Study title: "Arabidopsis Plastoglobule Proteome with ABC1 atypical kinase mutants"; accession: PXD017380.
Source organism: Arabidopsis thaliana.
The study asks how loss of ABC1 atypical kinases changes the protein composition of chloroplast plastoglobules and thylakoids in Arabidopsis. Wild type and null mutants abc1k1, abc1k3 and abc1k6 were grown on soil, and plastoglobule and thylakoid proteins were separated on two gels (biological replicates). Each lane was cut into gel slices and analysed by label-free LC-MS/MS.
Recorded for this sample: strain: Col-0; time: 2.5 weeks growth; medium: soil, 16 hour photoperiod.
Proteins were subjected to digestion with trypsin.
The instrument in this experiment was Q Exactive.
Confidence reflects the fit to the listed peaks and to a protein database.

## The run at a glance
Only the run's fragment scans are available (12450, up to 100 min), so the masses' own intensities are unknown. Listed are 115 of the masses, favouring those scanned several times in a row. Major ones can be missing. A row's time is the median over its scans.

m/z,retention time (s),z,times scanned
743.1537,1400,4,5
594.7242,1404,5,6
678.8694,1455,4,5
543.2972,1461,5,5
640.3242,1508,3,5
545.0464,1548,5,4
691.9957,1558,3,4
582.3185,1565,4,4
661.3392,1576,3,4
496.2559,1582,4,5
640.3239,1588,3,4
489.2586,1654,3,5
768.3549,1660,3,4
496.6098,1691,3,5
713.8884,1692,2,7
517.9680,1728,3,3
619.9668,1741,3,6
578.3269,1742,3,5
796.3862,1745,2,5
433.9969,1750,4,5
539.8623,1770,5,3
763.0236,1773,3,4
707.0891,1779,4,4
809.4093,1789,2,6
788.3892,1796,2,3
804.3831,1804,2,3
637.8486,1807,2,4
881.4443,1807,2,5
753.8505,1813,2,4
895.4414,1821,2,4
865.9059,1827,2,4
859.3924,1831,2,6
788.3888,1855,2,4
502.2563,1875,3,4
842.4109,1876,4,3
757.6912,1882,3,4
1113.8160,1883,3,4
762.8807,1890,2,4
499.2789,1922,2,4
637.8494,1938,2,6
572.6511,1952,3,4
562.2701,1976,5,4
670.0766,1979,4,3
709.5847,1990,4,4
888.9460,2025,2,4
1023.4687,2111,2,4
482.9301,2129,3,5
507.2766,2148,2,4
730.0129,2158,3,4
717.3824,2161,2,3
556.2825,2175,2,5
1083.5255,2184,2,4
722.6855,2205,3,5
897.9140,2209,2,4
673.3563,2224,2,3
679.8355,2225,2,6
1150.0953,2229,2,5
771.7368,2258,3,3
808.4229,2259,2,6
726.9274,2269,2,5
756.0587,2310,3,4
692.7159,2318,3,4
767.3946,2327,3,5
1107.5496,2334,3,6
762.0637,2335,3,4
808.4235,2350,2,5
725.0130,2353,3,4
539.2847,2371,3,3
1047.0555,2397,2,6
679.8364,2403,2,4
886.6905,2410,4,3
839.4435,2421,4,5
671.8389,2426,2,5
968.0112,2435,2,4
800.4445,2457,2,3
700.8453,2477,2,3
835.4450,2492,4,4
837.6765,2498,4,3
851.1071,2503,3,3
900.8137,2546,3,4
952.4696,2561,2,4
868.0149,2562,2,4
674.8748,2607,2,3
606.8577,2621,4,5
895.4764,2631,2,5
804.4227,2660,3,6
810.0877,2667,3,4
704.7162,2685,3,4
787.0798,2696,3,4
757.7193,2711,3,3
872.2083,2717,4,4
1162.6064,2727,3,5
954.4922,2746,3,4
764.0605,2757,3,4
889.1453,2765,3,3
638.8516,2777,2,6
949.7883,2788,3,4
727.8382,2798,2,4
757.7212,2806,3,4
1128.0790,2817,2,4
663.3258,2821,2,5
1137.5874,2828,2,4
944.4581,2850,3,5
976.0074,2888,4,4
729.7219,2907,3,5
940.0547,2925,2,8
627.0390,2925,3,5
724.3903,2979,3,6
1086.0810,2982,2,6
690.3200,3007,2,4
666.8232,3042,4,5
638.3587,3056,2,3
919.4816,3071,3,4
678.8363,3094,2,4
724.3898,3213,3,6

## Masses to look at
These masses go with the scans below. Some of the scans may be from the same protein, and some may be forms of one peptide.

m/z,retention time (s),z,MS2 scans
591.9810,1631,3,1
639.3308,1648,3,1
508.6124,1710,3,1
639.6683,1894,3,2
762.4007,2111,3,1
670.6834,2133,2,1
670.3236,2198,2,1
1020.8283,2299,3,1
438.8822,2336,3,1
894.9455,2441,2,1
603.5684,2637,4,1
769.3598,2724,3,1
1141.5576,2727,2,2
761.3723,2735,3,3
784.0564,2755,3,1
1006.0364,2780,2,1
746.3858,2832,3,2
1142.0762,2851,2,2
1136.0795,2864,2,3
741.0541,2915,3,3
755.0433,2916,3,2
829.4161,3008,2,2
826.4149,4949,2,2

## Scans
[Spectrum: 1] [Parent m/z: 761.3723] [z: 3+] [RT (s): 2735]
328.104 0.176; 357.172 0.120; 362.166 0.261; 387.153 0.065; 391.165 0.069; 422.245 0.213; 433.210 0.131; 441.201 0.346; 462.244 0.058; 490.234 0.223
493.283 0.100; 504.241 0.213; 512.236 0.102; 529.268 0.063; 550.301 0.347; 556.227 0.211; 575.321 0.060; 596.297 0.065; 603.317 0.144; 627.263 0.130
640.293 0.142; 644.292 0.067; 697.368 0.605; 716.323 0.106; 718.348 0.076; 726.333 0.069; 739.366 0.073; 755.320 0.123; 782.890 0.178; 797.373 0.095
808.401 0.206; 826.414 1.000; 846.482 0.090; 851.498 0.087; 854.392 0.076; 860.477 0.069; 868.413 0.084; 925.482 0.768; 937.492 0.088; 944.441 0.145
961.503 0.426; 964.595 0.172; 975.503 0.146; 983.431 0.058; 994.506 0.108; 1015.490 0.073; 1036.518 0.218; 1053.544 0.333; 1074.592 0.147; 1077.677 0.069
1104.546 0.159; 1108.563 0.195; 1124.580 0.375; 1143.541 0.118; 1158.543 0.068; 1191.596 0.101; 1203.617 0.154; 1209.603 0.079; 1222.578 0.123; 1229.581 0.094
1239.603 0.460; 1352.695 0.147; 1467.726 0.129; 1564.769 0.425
Top hit: DVFAGIDPDLDAQVEFGAFQK (confident)
Source protein: Photosystem II CP47 reaction center protein (psbB, P56777)
Peak assignments: y_3 at 422.245; y_4 at 493.283; y_5 at 550.301; y_6 at 697.368; y_7 at 826.414; y_8 at 925.482; y_9 at 1053.544; y_10 at 1124.580; y_11 at 1239.603; y_12 at 1352.695; y_13 at 1467.726; y_14 at 1564.769; y_14^2+ at 782.890; b_3 at 362.166; b_4 at 433.210; b_5 at 490.234; b_6 at 603.317; b_7 at 718.348; b_11 at 1158.543; b_12 at 1229.581; y_7-H2O at 808.401; y_9-NH3 at 1036.518; y_11-NH3 at 1222.578; a_6 at 575.321; IDPD internal at 441.201; PDLDA internal at 512.236; PDLDAQ internal at 640.293
Likely also present: DVAVGKPIALIVEDAESIEAIK (3+), giving b_9 at 851.498; y_8 at 860.477; b_10 at 964.595; y_9 at 975.503; b_11 at 1077.677; y_10 at 1104.546; y_11 at 1203.617

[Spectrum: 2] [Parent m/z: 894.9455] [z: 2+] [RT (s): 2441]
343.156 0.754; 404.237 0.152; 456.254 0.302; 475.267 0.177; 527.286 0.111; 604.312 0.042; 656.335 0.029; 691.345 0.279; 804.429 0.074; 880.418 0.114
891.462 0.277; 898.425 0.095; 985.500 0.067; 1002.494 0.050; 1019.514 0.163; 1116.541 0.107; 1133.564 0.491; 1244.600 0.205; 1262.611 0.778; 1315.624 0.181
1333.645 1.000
Top hit: (fo)-VSAGLAENQSLSEAWAK (likely); alternatively VS(fo)AGLAENQSLSEAWAK (unlikely)
The doubt is over which residue is modified.
Source protein: Photosystem II CP47 reaction center protein (psbB, P56777)
Peak assignments, assuming the first: y_3 at 404.237; y_4 at 475.267; y_5 at 604.312; y_6 at 691.345; y_7 at 804.429; y_8 at 891.462; y_9 at 1019.514; y_10 at 1133.564; y_11 at 1262.611; y_12 at 1333.645; b_5 at 456.254; b_6 at 527.286; b_7 at 656.335; b_9 at 898.425; y_9-NH3 at 1002.494; y_10-NH3 at 1116.541; y_11-H2O at 1244.600; y_12-H2O at 1315.624; b_9-H2O at 880.418

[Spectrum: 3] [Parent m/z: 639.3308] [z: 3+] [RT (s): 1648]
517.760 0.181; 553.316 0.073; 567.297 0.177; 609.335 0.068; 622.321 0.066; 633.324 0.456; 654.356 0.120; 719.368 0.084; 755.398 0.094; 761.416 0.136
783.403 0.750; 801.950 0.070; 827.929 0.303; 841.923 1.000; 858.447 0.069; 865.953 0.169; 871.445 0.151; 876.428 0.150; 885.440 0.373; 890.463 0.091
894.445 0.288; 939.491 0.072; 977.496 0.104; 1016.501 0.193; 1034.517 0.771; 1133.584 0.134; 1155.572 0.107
Top hit: RPGEITEVGSEIREESK (confident)
Source protein: Peptidyl-prolyl cis-trans isomerase PASTICCINO1 (PAS1, Q7DMA9)
Peak assignments: y_6 at 761.416; y_7 at 890.463; y_8 at 977.496; y_9 at 1034.517; y_9^2+ at 517.760; y_10 at 1133.584; y_10^2+ at 567.297; b_5 at 553.316; b_6 at 654.356; b_7 at 783.403; b_9 at 939.491; b_11 at 1155.572; b_15^2+ at 841.923; b_16^2+ at 885.440; y_9-H2O at 1016.501; y_16-H2O^2+ at 871.445; b_16-H2O^2+ at 876.428; precursor-H2O^3+ at 633.324

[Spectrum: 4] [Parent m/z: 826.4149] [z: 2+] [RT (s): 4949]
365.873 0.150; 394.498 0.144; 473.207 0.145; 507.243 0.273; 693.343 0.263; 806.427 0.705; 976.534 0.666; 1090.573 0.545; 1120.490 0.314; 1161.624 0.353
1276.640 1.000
Top hit: FDIDANGILSVSASDK (probable)
Source protein: Heat shock 70 kDa protein 7, chloroplastic (HSP70-7, Q9LTX9)
Peak assignments: y_5 at 507.243; y_7 at 693.343; y_8 at 806.427; y_10 at 976.534; y_11 at 1090.573; y_12 at 1161.624; y_13 at 1276.640; b_4-H2O at 473.207

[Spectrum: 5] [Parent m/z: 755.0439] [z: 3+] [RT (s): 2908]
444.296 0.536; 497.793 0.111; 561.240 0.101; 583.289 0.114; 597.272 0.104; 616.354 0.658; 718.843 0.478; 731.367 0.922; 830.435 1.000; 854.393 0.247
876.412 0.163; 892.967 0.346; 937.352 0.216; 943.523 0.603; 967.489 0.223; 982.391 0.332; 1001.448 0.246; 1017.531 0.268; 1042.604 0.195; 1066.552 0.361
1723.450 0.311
Top hit: none found

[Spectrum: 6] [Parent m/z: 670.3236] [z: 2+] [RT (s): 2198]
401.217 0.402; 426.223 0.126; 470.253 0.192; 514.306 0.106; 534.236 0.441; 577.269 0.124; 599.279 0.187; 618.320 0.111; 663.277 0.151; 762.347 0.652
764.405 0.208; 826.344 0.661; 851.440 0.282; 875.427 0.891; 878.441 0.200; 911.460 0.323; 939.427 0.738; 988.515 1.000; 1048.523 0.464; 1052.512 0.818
Top hit: TWILYEPM(ox)DR (confident)
Source protein: NADH-ubiquinone oxidoreductase chain 2 (ND2, O05000)
Peak assignments: y_4 at 534.236; y_5 at 663.277; y_6 at 826.344; y_7 at 939.427; y_8 at 1052.512; b_3 at 401.217; b_4 at 514.306; y_5-CH4SO at 599.279; y_6-CH4SO at 762.347; y_7-CH4SO at 875.427; y_8-CH4SO at 988.515

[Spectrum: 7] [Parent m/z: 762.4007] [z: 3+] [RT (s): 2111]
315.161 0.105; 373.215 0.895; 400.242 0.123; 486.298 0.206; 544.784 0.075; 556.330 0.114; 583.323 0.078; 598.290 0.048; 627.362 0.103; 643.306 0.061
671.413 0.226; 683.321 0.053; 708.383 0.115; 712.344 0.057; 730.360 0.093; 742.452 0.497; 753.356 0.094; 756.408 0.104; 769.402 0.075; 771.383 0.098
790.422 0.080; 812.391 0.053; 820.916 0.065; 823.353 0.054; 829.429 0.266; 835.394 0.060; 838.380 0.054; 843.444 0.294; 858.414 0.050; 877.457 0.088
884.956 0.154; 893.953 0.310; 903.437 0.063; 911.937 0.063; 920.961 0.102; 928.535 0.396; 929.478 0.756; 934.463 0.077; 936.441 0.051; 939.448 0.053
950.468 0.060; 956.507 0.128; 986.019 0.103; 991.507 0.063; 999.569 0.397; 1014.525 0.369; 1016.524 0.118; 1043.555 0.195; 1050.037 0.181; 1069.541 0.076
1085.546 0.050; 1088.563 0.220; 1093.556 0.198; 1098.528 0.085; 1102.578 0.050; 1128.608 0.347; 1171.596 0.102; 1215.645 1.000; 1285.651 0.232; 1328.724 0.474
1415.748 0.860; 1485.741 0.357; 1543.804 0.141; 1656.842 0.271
Top hit: VSAGLAENQSLSEAWAK(cam)IPEK (probable)
Source protein: Photosystem II CP47 reaction center protein (psbB, P56777)
Peak assignments: y_3 at 373.215; y_4 at 486.298; y_5 at 671.413; y_6 at 742.452; y_7 at 928.535; y_8 at 999.569; y_9 at 1128.608; y_10 at 1215.645; y_11 at 1328.724; y_12 at 1415.748; y_12^2+ at 708.383; y_13 at 1543.804; y_14^2+ at 829.429; y_15^2+ at 893.953; y_16^2+ at 929.478; y_17^2+ at 986.019; y_18^2+ at 1014.525; y_19^2+ at 1050.037; y_20^2+ at 1093.556; b_4 at 315.161; y_14-NH3^2+ at 820.916; y_15-H2O^2+ at 884.956; y_16-NH3^2+ at 920.961; b_10-H2O at 939.448; precursor-H2O^3+ at 756.408; WAK(cam)I internal at 556.330

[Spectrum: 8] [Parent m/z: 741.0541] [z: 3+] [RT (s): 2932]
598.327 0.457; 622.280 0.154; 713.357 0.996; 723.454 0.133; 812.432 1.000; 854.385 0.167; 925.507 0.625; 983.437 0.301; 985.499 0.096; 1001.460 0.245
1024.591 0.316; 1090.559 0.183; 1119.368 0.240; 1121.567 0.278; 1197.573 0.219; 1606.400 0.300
Top hit: MPTFFETFPVVLVDGD(-h2o)GIVR (unlikely)
Source protein: Photosystem II CP47 reaction center protein (psbB, P56777), if the peptide is right
Peak assignments: y_6 at 598.327; y_7 at 713.357; y_8 at 812.432; y_9 at 925.507; y_10 at 1024.591; b_7 at 854.385; b_8 at 1001.460; b_10 at 1197.573; b_8-H2O at 983.437

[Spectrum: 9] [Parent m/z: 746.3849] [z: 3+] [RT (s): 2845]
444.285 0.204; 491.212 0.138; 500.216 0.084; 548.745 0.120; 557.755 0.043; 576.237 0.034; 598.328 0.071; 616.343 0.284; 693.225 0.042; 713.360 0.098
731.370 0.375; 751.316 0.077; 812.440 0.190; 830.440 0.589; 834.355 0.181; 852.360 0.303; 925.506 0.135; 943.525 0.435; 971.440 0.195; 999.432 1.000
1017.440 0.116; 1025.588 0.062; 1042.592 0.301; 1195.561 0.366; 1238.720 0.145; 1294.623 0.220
Top hit: M(ox)PTFFE(-h2o)TFPVVLVDGDGIVR (unlikely); alternatively M(ox)PT(-h2o)FFETFPVVLVDGDGIVR (unlikely)
The doubt is over which residue is modified.
Source protein: Photosystem II CP47 reaction center protein (psbB, P56777), if the peptide is right
Peak assignments, assuming the first: y_6 at 616.343; y_7 at 731.370; y_8 at 830.440; y_9 at 943.525; y_10 at 1042.592; y_12 at 1238.720; b_6 at 751.316; b_7 at 852.360; b_8 at 999.432; b_10 at 1195.561; b_11 at 1294.623; y_6-H2O at 598.328; y_7-H2O at 713.360; y_9-H2O at 925.506; b_7-H2O at 834.355; a_8 at 971.440

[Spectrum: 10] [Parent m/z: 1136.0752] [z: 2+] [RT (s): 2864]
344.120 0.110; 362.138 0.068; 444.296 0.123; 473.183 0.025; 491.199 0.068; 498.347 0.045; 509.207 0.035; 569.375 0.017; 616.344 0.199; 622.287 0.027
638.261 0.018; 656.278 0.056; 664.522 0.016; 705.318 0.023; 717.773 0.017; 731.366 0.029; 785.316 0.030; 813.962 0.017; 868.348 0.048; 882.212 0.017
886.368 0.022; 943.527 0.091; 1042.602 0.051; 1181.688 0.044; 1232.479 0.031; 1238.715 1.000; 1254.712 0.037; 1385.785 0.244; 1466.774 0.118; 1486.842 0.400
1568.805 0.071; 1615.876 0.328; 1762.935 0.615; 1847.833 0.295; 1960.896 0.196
Top hit: M(diox)PTFFETFPVVLVDGDGIVR (probable)
Source protein: Photosystem II CP47 reaction center protein (psbB, P56777)
Peak assignments: y_4 at 444.296; y_6 at 616.344; y_7 at 731.366; y_9 at 943.527; y_10 at 1042.602; y_12 at 1238.715; y_13 at 1385.785; y_14 at 1486.842; y_15 at 1615.876; y_16 at 1762.935; b_3 at 362.138; b_4 at 509.207; b_5 at 656.278; b_6 at 785.316; b_7 at 886.368; b_4-H2O at 491.199; b_5-H2O at 638.261; b_7-H2O at 868.348; PTFFE internal at 622.287

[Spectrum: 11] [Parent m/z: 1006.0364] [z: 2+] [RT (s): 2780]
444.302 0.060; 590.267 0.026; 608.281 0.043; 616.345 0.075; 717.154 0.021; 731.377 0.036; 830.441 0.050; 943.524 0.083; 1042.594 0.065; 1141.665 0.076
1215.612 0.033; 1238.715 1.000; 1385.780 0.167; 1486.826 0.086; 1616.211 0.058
Compared with scan 10, this peptide measures about 260.08 Da lighter. The peaks in common include scan 10's y_6, y_7, y_9, y_10, y_12, y_13 and y_14.
Top hit: TFFETFPVVLVDGDGIVR (confident)
Source protein: Photosystem II CP47 reaction center protein (psbB, P56777)
Peak assignments: y_6 at 616.345; y_7 at 731.377; y_8 at 830.441; y_9 at 943.524; y_10 at 1042.594; y_11 at 1141.665; y_12 at 1238.715; y_13 at 1385.780; y_14 at 1486.826

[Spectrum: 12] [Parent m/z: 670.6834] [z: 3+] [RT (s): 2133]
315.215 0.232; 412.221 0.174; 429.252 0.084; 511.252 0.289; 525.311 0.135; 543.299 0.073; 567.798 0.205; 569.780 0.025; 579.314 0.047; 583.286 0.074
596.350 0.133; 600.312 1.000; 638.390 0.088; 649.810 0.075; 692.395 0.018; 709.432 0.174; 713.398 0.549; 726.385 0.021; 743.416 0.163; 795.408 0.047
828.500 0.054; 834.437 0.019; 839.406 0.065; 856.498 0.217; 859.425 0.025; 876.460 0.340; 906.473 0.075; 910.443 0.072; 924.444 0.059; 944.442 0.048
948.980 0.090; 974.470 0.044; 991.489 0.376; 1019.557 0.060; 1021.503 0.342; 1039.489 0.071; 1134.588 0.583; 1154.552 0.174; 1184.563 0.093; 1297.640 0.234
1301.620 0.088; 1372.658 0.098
Top hit: IPEK(cam)LAFYDYIGNNPAK (likely); alternatively IPE(cam)KLAFYDYIGNNPAK (unlikely)
The doubt is over which residue is modified.
Source protein: Photosystem II CP47 reaction center protein (psbB, P56777), if the peptide is right
Peak assignments, assuming the first: y_4 at 429.252; y_6 at 600.312; y_7 at 713.398; y_8 at 876.460; y_9 at 991.489; y_10 at 1154.552; y_11 at 1301.620; y_12 at 1372.658; y_16^2+ at 948.980; b_4 at 525.311; b_5 at 638.390; b_6 at 709.432; b_7 at 856.498; b_8 at 1019.557; b_9 at 1134.588; b_9^2+ at 567.798; b_10 at 1297.640; y_4-NH3 at 412.221; y_6-NH3 at 583.286; y_8-NH3 at 859.425; y_9-NH3 at 974.470; b_6-NH3 at 692.395; a_7 at 828.500; PEK(cam)LAF internal at 743.416

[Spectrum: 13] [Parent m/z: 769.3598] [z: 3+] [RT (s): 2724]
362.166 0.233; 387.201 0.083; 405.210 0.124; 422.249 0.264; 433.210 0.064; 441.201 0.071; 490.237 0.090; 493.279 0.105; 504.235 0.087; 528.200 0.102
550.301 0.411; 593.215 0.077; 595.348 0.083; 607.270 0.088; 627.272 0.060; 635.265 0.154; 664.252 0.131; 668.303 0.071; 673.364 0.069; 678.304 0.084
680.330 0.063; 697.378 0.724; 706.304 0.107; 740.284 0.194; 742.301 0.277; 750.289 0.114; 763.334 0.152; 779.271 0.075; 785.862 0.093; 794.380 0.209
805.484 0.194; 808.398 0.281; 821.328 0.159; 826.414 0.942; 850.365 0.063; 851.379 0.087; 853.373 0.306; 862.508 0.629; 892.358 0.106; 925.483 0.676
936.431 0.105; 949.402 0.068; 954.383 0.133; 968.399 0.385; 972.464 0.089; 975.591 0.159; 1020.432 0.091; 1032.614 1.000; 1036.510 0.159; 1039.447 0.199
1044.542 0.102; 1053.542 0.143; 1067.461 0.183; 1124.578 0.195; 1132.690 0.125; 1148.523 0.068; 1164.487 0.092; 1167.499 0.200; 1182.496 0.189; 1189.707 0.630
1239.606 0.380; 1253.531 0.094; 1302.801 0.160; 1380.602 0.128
Compared with scan 1, the neutral mass is about 23.96 Da heavier. The peaks in common include that scan's b_5, y_4, y_5, y_7, y_8, y_9, y_10 and y_11. Shifted by that mass: scan 1's b_7 to 742.301, b_11 to 1182.496, b_12 to 1253.531.
Top hit: DVFAGIDPDLDAQVEFGAFQK + an aluminium ion in place of three protons (+23.958 Da) (site open) (probable)
Source protein: Photosystem II CP47 reaction center protein (psbB, P56777)
Peak assignments: y_4 at 493.279; y_5 at 550.301; y_7 at 826.414; y_8 at 925.483; y_9 at 1053.542; y_10 at 1124.578; y_11 at 1239.606; b_4 at 433.210; b_5 at 490.237; b_7 at 742.301; b_9 at 954.383; b_10 at 1067.461; b_11 at 1182.496; b_12 at 1253.531; y_7-H2O at 808.398; y_9-NH3 at 1036.510; b_11-H2O at 1164.487; PDLD internal at 441.201

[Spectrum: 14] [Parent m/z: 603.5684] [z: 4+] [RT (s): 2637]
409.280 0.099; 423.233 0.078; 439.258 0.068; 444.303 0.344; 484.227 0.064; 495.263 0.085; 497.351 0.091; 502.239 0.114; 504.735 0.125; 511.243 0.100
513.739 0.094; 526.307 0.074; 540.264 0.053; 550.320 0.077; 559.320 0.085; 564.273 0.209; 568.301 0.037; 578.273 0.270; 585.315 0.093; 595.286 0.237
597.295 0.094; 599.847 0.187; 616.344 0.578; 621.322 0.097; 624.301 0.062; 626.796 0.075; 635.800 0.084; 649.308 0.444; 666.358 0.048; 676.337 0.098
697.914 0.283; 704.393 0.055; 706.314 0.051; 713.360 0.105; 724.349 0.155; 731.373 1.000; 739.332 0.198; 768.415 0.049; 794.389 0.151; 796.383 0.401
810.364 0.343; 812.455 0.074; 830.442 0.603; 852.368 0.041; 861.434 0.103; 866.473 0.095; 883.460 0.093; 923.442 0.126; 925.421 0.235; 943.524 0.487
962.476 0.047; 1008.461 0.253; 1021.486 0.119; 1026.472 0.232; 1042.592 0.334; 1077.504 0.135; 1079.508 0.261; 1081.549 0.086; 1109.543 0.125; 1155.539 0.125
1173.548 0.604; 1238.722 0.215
Relative to scan 11, the neutral mass is about 400.19 Da heavier. Recurring here: that scan's y_6, y_7, y_8, y_9, y_10 and y_12.
Top hit: RM(ox)PTFFETFPVVLVDGDGIVR (confident)
Source protein: Photosystem II CP47 reaction center protein (psbB, P56777)
Peak assignments: y_5 at 559.320; y_6 at 616.344; y_7 at 731.373; y_8 at 830.442; y_9 at 943.524; y_10 at 1042.592; y_12 at 1238.722; b_4 at 502.239; b_5 at 649.308; b_6 at 796.383; b_7 at 925.421; b_8 at 1026.472; b_8^2+ at 513.739; b_9 at 1173.548; b_10^2+ at 635.800; y_7-H2O at 713.360; b_4-H2O at 484.227; b_5-CH4SO at 585.315; b_8-CH4SO at 962.476; b_8-H2O at 1008.461; b_8-H2O^2+ at 504.735; b_9-CH4SO at 1109.543; b_9-H2O at 1155.539; b_9-H2O^2+ at 578.273; b_10-H2O^2+ at 626.796; b_11-H2O^2+ at 676.337; a_5 at 621.322; PVVL internal at 409.280

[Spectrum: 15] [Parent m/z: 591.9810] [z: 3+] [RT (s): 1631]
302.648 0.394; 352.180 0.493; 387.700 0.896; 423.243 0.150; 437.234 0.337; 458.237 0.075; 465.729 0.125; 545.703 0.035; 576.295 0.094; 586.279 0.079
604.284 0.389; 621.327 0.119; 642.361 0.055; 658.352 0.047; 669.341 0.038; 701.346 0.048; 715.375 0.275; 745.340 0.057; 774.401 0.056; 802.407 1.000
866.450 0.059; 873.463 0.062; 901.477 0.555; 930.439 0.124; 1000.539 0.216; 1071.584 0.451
Top hit: HELSHVAVVSGSIDAPR (confident)
Source protein: Chloride channel protein CLC-e (CLC-E, Q8GX93)
Peak assignments: y_4 at 458.237; y_6 at 658.352; y_7 at 715.375; y_8 at 802.407; y_9 at 901.477; y_10 at 1000.539; y_11 at 1071.584; b_5 at 604.284; b_5^2+ at 302.648; b_6^2+ at 352.180; b_7 at 774.401; b_7^2+ at 387.700; b_8 at 873.463; b_8^2+ at 437.234; b_5-H2O at 586.279; a_5 at 576.295

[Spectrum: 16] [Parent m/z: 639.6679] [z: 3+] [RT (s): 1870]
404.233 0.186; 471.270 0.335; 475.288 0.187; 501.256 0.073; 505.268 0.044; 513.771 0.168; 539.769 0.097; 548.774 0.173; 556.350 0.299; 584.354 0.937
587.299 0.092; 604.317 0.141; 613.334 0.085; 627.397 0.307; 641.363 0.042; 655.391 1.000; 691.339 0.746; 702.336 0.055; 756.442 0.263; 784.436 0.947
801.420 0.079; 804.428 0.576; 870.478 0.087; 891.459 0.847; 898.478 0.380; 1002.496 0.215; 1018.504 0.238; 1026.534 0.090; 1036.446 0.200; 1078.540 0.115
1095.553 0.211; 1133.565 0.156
Top hit: RVSAGLAENQSLSEAWAK (confident)
Source protein: Photosystem II CP47 reaction center protein (psbB, P56777)
Peak assignments: y_3 at 404.233; y_5 at 604.317; y_6 at 691.339; y_7 at 804.428; y_8 at 891.459; y_10 at 1133.565; b_5 at 471.270; b_6 at 584.354; b_7 at 655.391; b_8 at 784.436; b_9 at 898.478; b_10 at 1026.534; b_10^2+ at 513.771; y_9-NH3 at 1002.496; y_9-H2O^2+ at 501.256; b_11-H2O at 1095.553; b_11-NH3^2+ at 548.774; a_7 at 627.397; a_8 at 756.442; a_9 at 870.478

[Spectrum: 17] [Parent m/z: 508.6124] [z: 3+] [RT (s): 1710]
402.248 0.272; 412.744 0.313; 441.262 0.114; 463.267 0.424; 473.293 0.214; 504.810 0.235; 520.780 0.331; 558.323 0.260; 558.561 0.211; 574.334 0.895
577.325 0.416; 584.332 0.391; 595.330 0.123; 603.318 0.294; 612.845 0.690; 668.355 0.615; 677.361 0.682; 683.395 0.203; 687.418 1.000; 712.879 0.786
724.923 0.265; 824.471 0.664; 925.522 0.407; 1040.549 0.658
Top hit: VAEALDTHLTAVQR (confident)
Source protein: mRNA export factor GLE1 (GLE1, Q0WPZ7)
Peak assignments: y_3 at 402.248; y_5 at 574.334; y_6 at 687.418; y_7 at 824.471; y_7^2+ at 412.744; y_8 at 925.522; y_8^2+ at 463.267; y_9 at 1040.549; y_9^2+ at 520.780; y_10^2+ at 577.325; y_11^2+ at 612.845; y_12^2+ at 677.361; y_13^2+ at 712.879; y_12-H2O^2+ at 668.355

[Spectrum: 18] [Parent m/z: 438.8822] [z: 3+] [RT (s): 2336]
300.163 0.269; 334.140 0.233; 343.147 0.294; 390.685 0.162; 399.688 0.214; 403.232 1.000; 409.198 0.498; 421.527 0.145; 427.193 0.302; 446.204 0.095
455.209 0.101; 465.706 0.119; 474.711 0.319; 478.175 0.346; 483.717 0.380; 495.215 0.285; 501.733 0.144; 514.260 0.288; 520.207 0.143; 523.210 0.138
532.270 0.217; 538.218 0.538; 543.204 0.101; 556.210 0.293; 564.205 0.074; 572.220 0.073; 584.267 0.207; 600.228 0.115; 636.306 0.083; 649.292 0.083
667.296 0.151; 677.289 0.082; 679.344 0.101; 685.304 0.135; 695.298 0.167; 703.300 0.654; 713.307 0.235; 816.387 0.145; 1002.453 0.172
Top hit: AQLGEIFELDR with an aluminium ion in place of three protons (+23.958 Da); the site is not settled (probable)
Source protein: Photosystem II CP47 reaction center protein (psbB, P56777)
Peak assignments: y_3 at 403.232; y_4 at 532.270; y_5 at 679.344; y_8 at 1002.453; y_8^2+ at 501.733; b_5 at 523.210; b_6 at 636.306; y_4-H2O at 514.260; a_5 at 495.215; E(al)IFE internal at 543.204

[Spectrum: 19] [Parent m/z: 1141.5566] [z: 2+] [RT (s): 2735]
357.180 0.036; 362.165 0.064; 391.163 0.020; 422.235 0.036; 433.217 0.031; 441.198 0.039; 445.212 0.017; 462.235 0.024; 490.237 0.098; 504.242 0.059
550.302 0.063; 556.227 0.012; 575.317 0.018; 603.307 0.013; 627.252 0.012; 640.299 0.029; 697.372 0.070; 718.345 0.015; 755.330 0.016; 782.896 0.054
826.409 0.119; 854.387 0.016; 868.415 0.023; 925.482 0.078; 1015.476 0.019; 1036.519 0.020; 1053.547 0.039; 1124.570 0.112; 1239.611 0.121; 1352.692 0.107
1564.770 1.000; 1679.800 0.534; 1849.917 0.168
Same neutral mass as scan 1, at another charge and at about the same time. Shared peaks include scan 1's y_7, y_8, y_9, y_10, y_11, y_12, y_14 and y_14^2+.
Top hit: DVFAGIDPDLDAQVEFGAFQK (confident)
Source protein: Photosystem II CP47 reaction center protein (psbB, P56777)
Peak assignments: y_3 at 422.235; y_5 at 550.302; y_6 at 697.372; y_7 at 826.409; y_8 at 925.482; y_9 at 1053.547; y_10 at 1124.570; y_11 at 1239.611; y_12 at 1352.692; y_14 at 1564.770; y_14^2+ at 782.896; y_15 at 1679.800; y_17 at 1849.917; b_3 at 362.165; b_4 at 433.217; b_5 at 490.237; b_6 at 603.307; b_7 at 718.345; y_9-NH3 at 1036.519; a_5 at 462.235; QVE internal at 357.180; IDPD internal at 441.198; PDLDAQ internal at 640.299

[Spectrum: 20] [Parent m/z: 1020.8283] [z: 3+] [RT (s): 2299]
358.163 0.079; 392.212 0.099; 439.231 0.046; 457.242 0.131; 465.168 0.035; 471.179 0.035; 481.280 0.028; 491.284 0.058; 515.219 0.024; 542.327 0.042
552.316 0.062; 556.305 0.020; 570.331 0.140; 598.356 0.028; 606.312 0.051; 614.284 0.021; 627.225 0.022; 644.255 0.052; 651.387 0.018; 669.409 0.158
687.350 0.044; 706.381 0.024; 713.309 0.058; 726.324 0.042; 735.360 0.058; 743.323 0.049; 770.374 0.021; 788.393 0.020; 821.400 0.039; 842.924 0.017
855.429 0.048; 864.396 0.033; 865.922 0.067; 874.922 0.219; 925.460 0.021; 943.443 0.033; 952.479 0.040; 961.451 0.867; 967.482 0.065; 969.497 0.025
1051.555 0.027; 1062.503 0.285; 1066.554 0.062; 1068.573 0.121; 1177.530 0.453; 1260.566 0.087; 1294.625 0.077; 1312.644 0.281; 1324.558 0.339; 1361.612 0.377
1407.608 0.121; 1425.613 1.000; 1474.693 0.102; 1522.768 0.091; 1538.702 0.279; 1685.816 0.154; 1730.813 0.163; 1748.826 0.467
Top hit: AGASAVLVADNVDEPLITM(ox)DTPEEDVSSAK (confident)
Source protein: Vacuolar-sorting receptor 3 (VSR3, O80977) (or a close relative)
Peak assignments: y_4 at 392.212; y_5 at 491.284; y_6 at 606.312; y_7 at 735.360; y_8 at 864.396; y_9 at 961.451; y_10 at 1062.503; y_11 at 1177.530; y_12 at 1324.558; y_13 at 1425.613; y_13^2+ at 713.309; y_14 at 1538.702; y_16 at 1748.826; y_16^2+ at 874.922; b_6 at 457.242; b_7 at 570.331; b_11 at 969.497; b_12 at 1068.573; b_14 at 1312.644; b_16 at 1522.768; y_9-H2O at 943.443; y_12-CH4SO at 1260.566; y_13-CH4SO at 1361.612; y_13-H2O at 1407.608; y_14-CH4SO at 1474.693; y_16-H2O at 1730.813; y_16-CH4SO^2+ at 842.924; y_16-H2O^2+ at 865.922; b_6-H2O at 439.231; b_7-H2O at 552.316; b_8-H2O at 651.387; b_11-NH3 at 952.479; b_12-NH3 at 1051.555; b_14-H2O at 1294.625; TM(ox)DT internal at 465.168

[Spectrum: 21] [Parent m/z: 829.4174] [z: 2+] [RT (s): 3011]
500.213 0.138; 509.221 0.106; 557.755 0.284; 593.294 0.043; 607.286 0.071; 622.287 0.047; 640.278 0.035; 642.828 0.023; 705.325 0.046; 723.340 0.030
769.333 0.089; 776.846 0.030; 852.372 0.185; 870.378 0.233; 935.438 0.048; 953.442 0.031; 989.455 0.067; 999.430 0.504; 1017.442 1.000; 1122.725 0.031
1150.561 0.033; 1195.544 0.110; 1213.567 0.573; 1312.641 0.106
Top hit: M(ox)PTFFETFPVVLVD (likely)
Source protein: Photosystem II CP47 reaction center protein (psbB, P56777), if the peptide is right
Peak assignments: b_5 at 640.278; b_6 at 769.333; b_7 at 870.378; b_8 at 1017.442; b_10 at 1213.567; b_11 at 1312.641; b_6-CH4SO at 705.325; b_7-H2O at 852.372; b_8-CH4SO at 953.442; b_8-H2O at 999.430; b_10-H2O at 1195.544; a_8 at 989.455; PTFFE internal at 622.287; PTFFET internal at 723.340

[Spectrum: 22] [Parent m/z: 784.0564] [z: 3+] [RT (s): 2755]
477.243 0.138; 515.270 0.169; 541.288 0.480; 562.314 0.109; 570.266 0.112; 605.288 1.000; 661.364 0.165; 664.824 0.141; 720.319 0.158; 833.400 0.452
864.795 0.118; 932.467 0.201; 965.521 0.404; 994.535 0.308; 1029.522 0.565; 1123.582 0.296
Top hit: ALYELAVFDPSDPVLDPM(ox)WR (possible); alternatively ALYELAVFDPSDPVLDPMW(ox)R (unlikely); alternatively ALYELAVFDPSDPVLDP(ox)MWR (unlikely)
The doubt is over which residue is modified.
Source protein: Photosystem II CP47 reaction center protein (psbB, P56777)
Peak assignments, assuming the first: y_4 at 605.288; y_5 at 720.319; y_6 at 833.400; y_7 at 932.467; y_8 at 1029.522; y_8^2+ at 515.270; y_11^2+ at 664.824; b_4 at 477.243; b_6 at 661.364; y_8-CH4SO at 965.521

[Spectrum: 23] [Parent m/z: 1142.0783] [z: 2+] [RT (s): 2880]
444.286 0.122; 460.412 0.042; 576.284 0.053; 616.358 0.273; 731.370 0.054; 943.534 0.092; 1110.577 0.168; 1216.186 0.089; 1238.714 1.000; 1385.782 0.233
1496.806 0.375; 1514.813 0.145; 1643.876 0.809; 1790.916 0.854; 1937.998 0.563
Top hit: M(ox)PTFFET(fo)FPVVLVDGDGIVR (unlikely); alternatively MP(ox)TFFET(fo)FPVVLVDGDGIVR (unlikely)
The doubt is over which residue is modified.
Source protein: Photosystem II CP47 reaction center protein (psbB, P56777), if the peptide is right
Peak assignments, assuming the first: y_4 at 444.286; y_7 at 731.370; y_9 at 943.534; y_12 at 1238.714; y_13 at 1385.782; y_14 at 1514.813; y_15 at 1643.876; y_16 at 1790.916; y_17 at 1937.998; y_14-H2O at 1496.806; b_5-CH4SO at 576.284

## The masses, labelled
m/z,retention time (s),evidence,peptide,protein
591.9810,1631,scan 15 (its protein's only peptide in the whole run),HELSHVAVVSGSIDAPR,CLC-E (rests on one peptide)
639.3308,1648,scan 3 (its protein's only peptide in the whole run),RPGEITEVGSEIREESK,PAS1 (rests on one peptide)
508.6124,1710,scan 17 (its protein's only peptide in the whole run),VAEALDTHLTAVQR,GLE1 (rests on one peptide)
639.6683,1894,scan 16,RVSAGLAENQSLSEAWAK,psbB
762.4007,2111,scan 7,VSAGLAENQSLSEAWAK(cam)IPEK,psbB
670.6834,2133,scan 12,IPEK(cam)LAFYDYIGNNPAK (uncertain),"psbB, if the peptide is right"
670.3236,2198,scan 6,TWILYEPM(ox)DR,ND2
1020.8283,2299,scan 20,AGASAVLVADNVDEPLITM(ox)DTPEEDVSSAK,VSR3 (or a close relative)
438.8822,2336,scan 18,AQLGEIFELDR with an aluminium ion in place of three protons (+23.958 Da); the site is not settled,psbB
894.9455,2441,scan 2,(fo)-VSAGLAENQSLSEAWAK (site uncertain),psbB
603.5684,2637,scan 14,RM(ox)PTFFETFPVVLVDGDGIVR,psbB
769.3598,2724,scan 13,DVFAGIDPDLDAQVEFGAFQK + an aluminium ion in place of three protons (+23.958 Da) (site open),psbB
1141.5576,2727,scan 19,DVFAGIDPDLDAQVEFGAFQK,psbB
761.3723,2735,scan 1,DVFAGIDPDLDAQVEFGAFQK,psbB
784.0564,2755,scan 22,ALYELAVFDPSDPVLDPM(ox)WR (site uncertain),psbB
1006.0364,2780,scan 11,TFFETFPVVLVDGDGIVR,psbB
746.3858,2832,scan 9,M(ox)PTFFE(-h2o)TFPVVLVDGDGIVR (only a guess),"psbB, if the peptide is right"
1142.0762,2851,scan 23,M(ox)PTFFET(fo)FPVVLVDGDGIVR (only a guess),"psbB, if the peptide is right"
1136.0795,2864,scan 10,M(diox)PTFFETFPVVLVDGDGIVR,psbB
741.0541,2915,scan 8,MPTFFETFPVVLVDGD(-h2o)GIVR (only a guess),"psbB, if the peptide is right"
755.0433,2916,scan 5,unknown,-
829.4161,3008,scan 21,M(ox)PTFFETFPVVLVD (uncertain),"psbB, if the peptide is right"
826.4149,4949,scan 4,FDIDANGILSVSASDK,HSP70-7

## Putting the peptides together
- Scans 1, 2, 7, 10, 11, 13, 14, 16, 18, 19 and 22: 9 peptides of Photosystem II CP47 reaction center protein (psbB, P56777). These scans cover residues 38-57, 287-308, 358-378, 424-434 and 477-497 of its 508 residues. Scans 8, 9, 12, 21 and 23 may belong here too.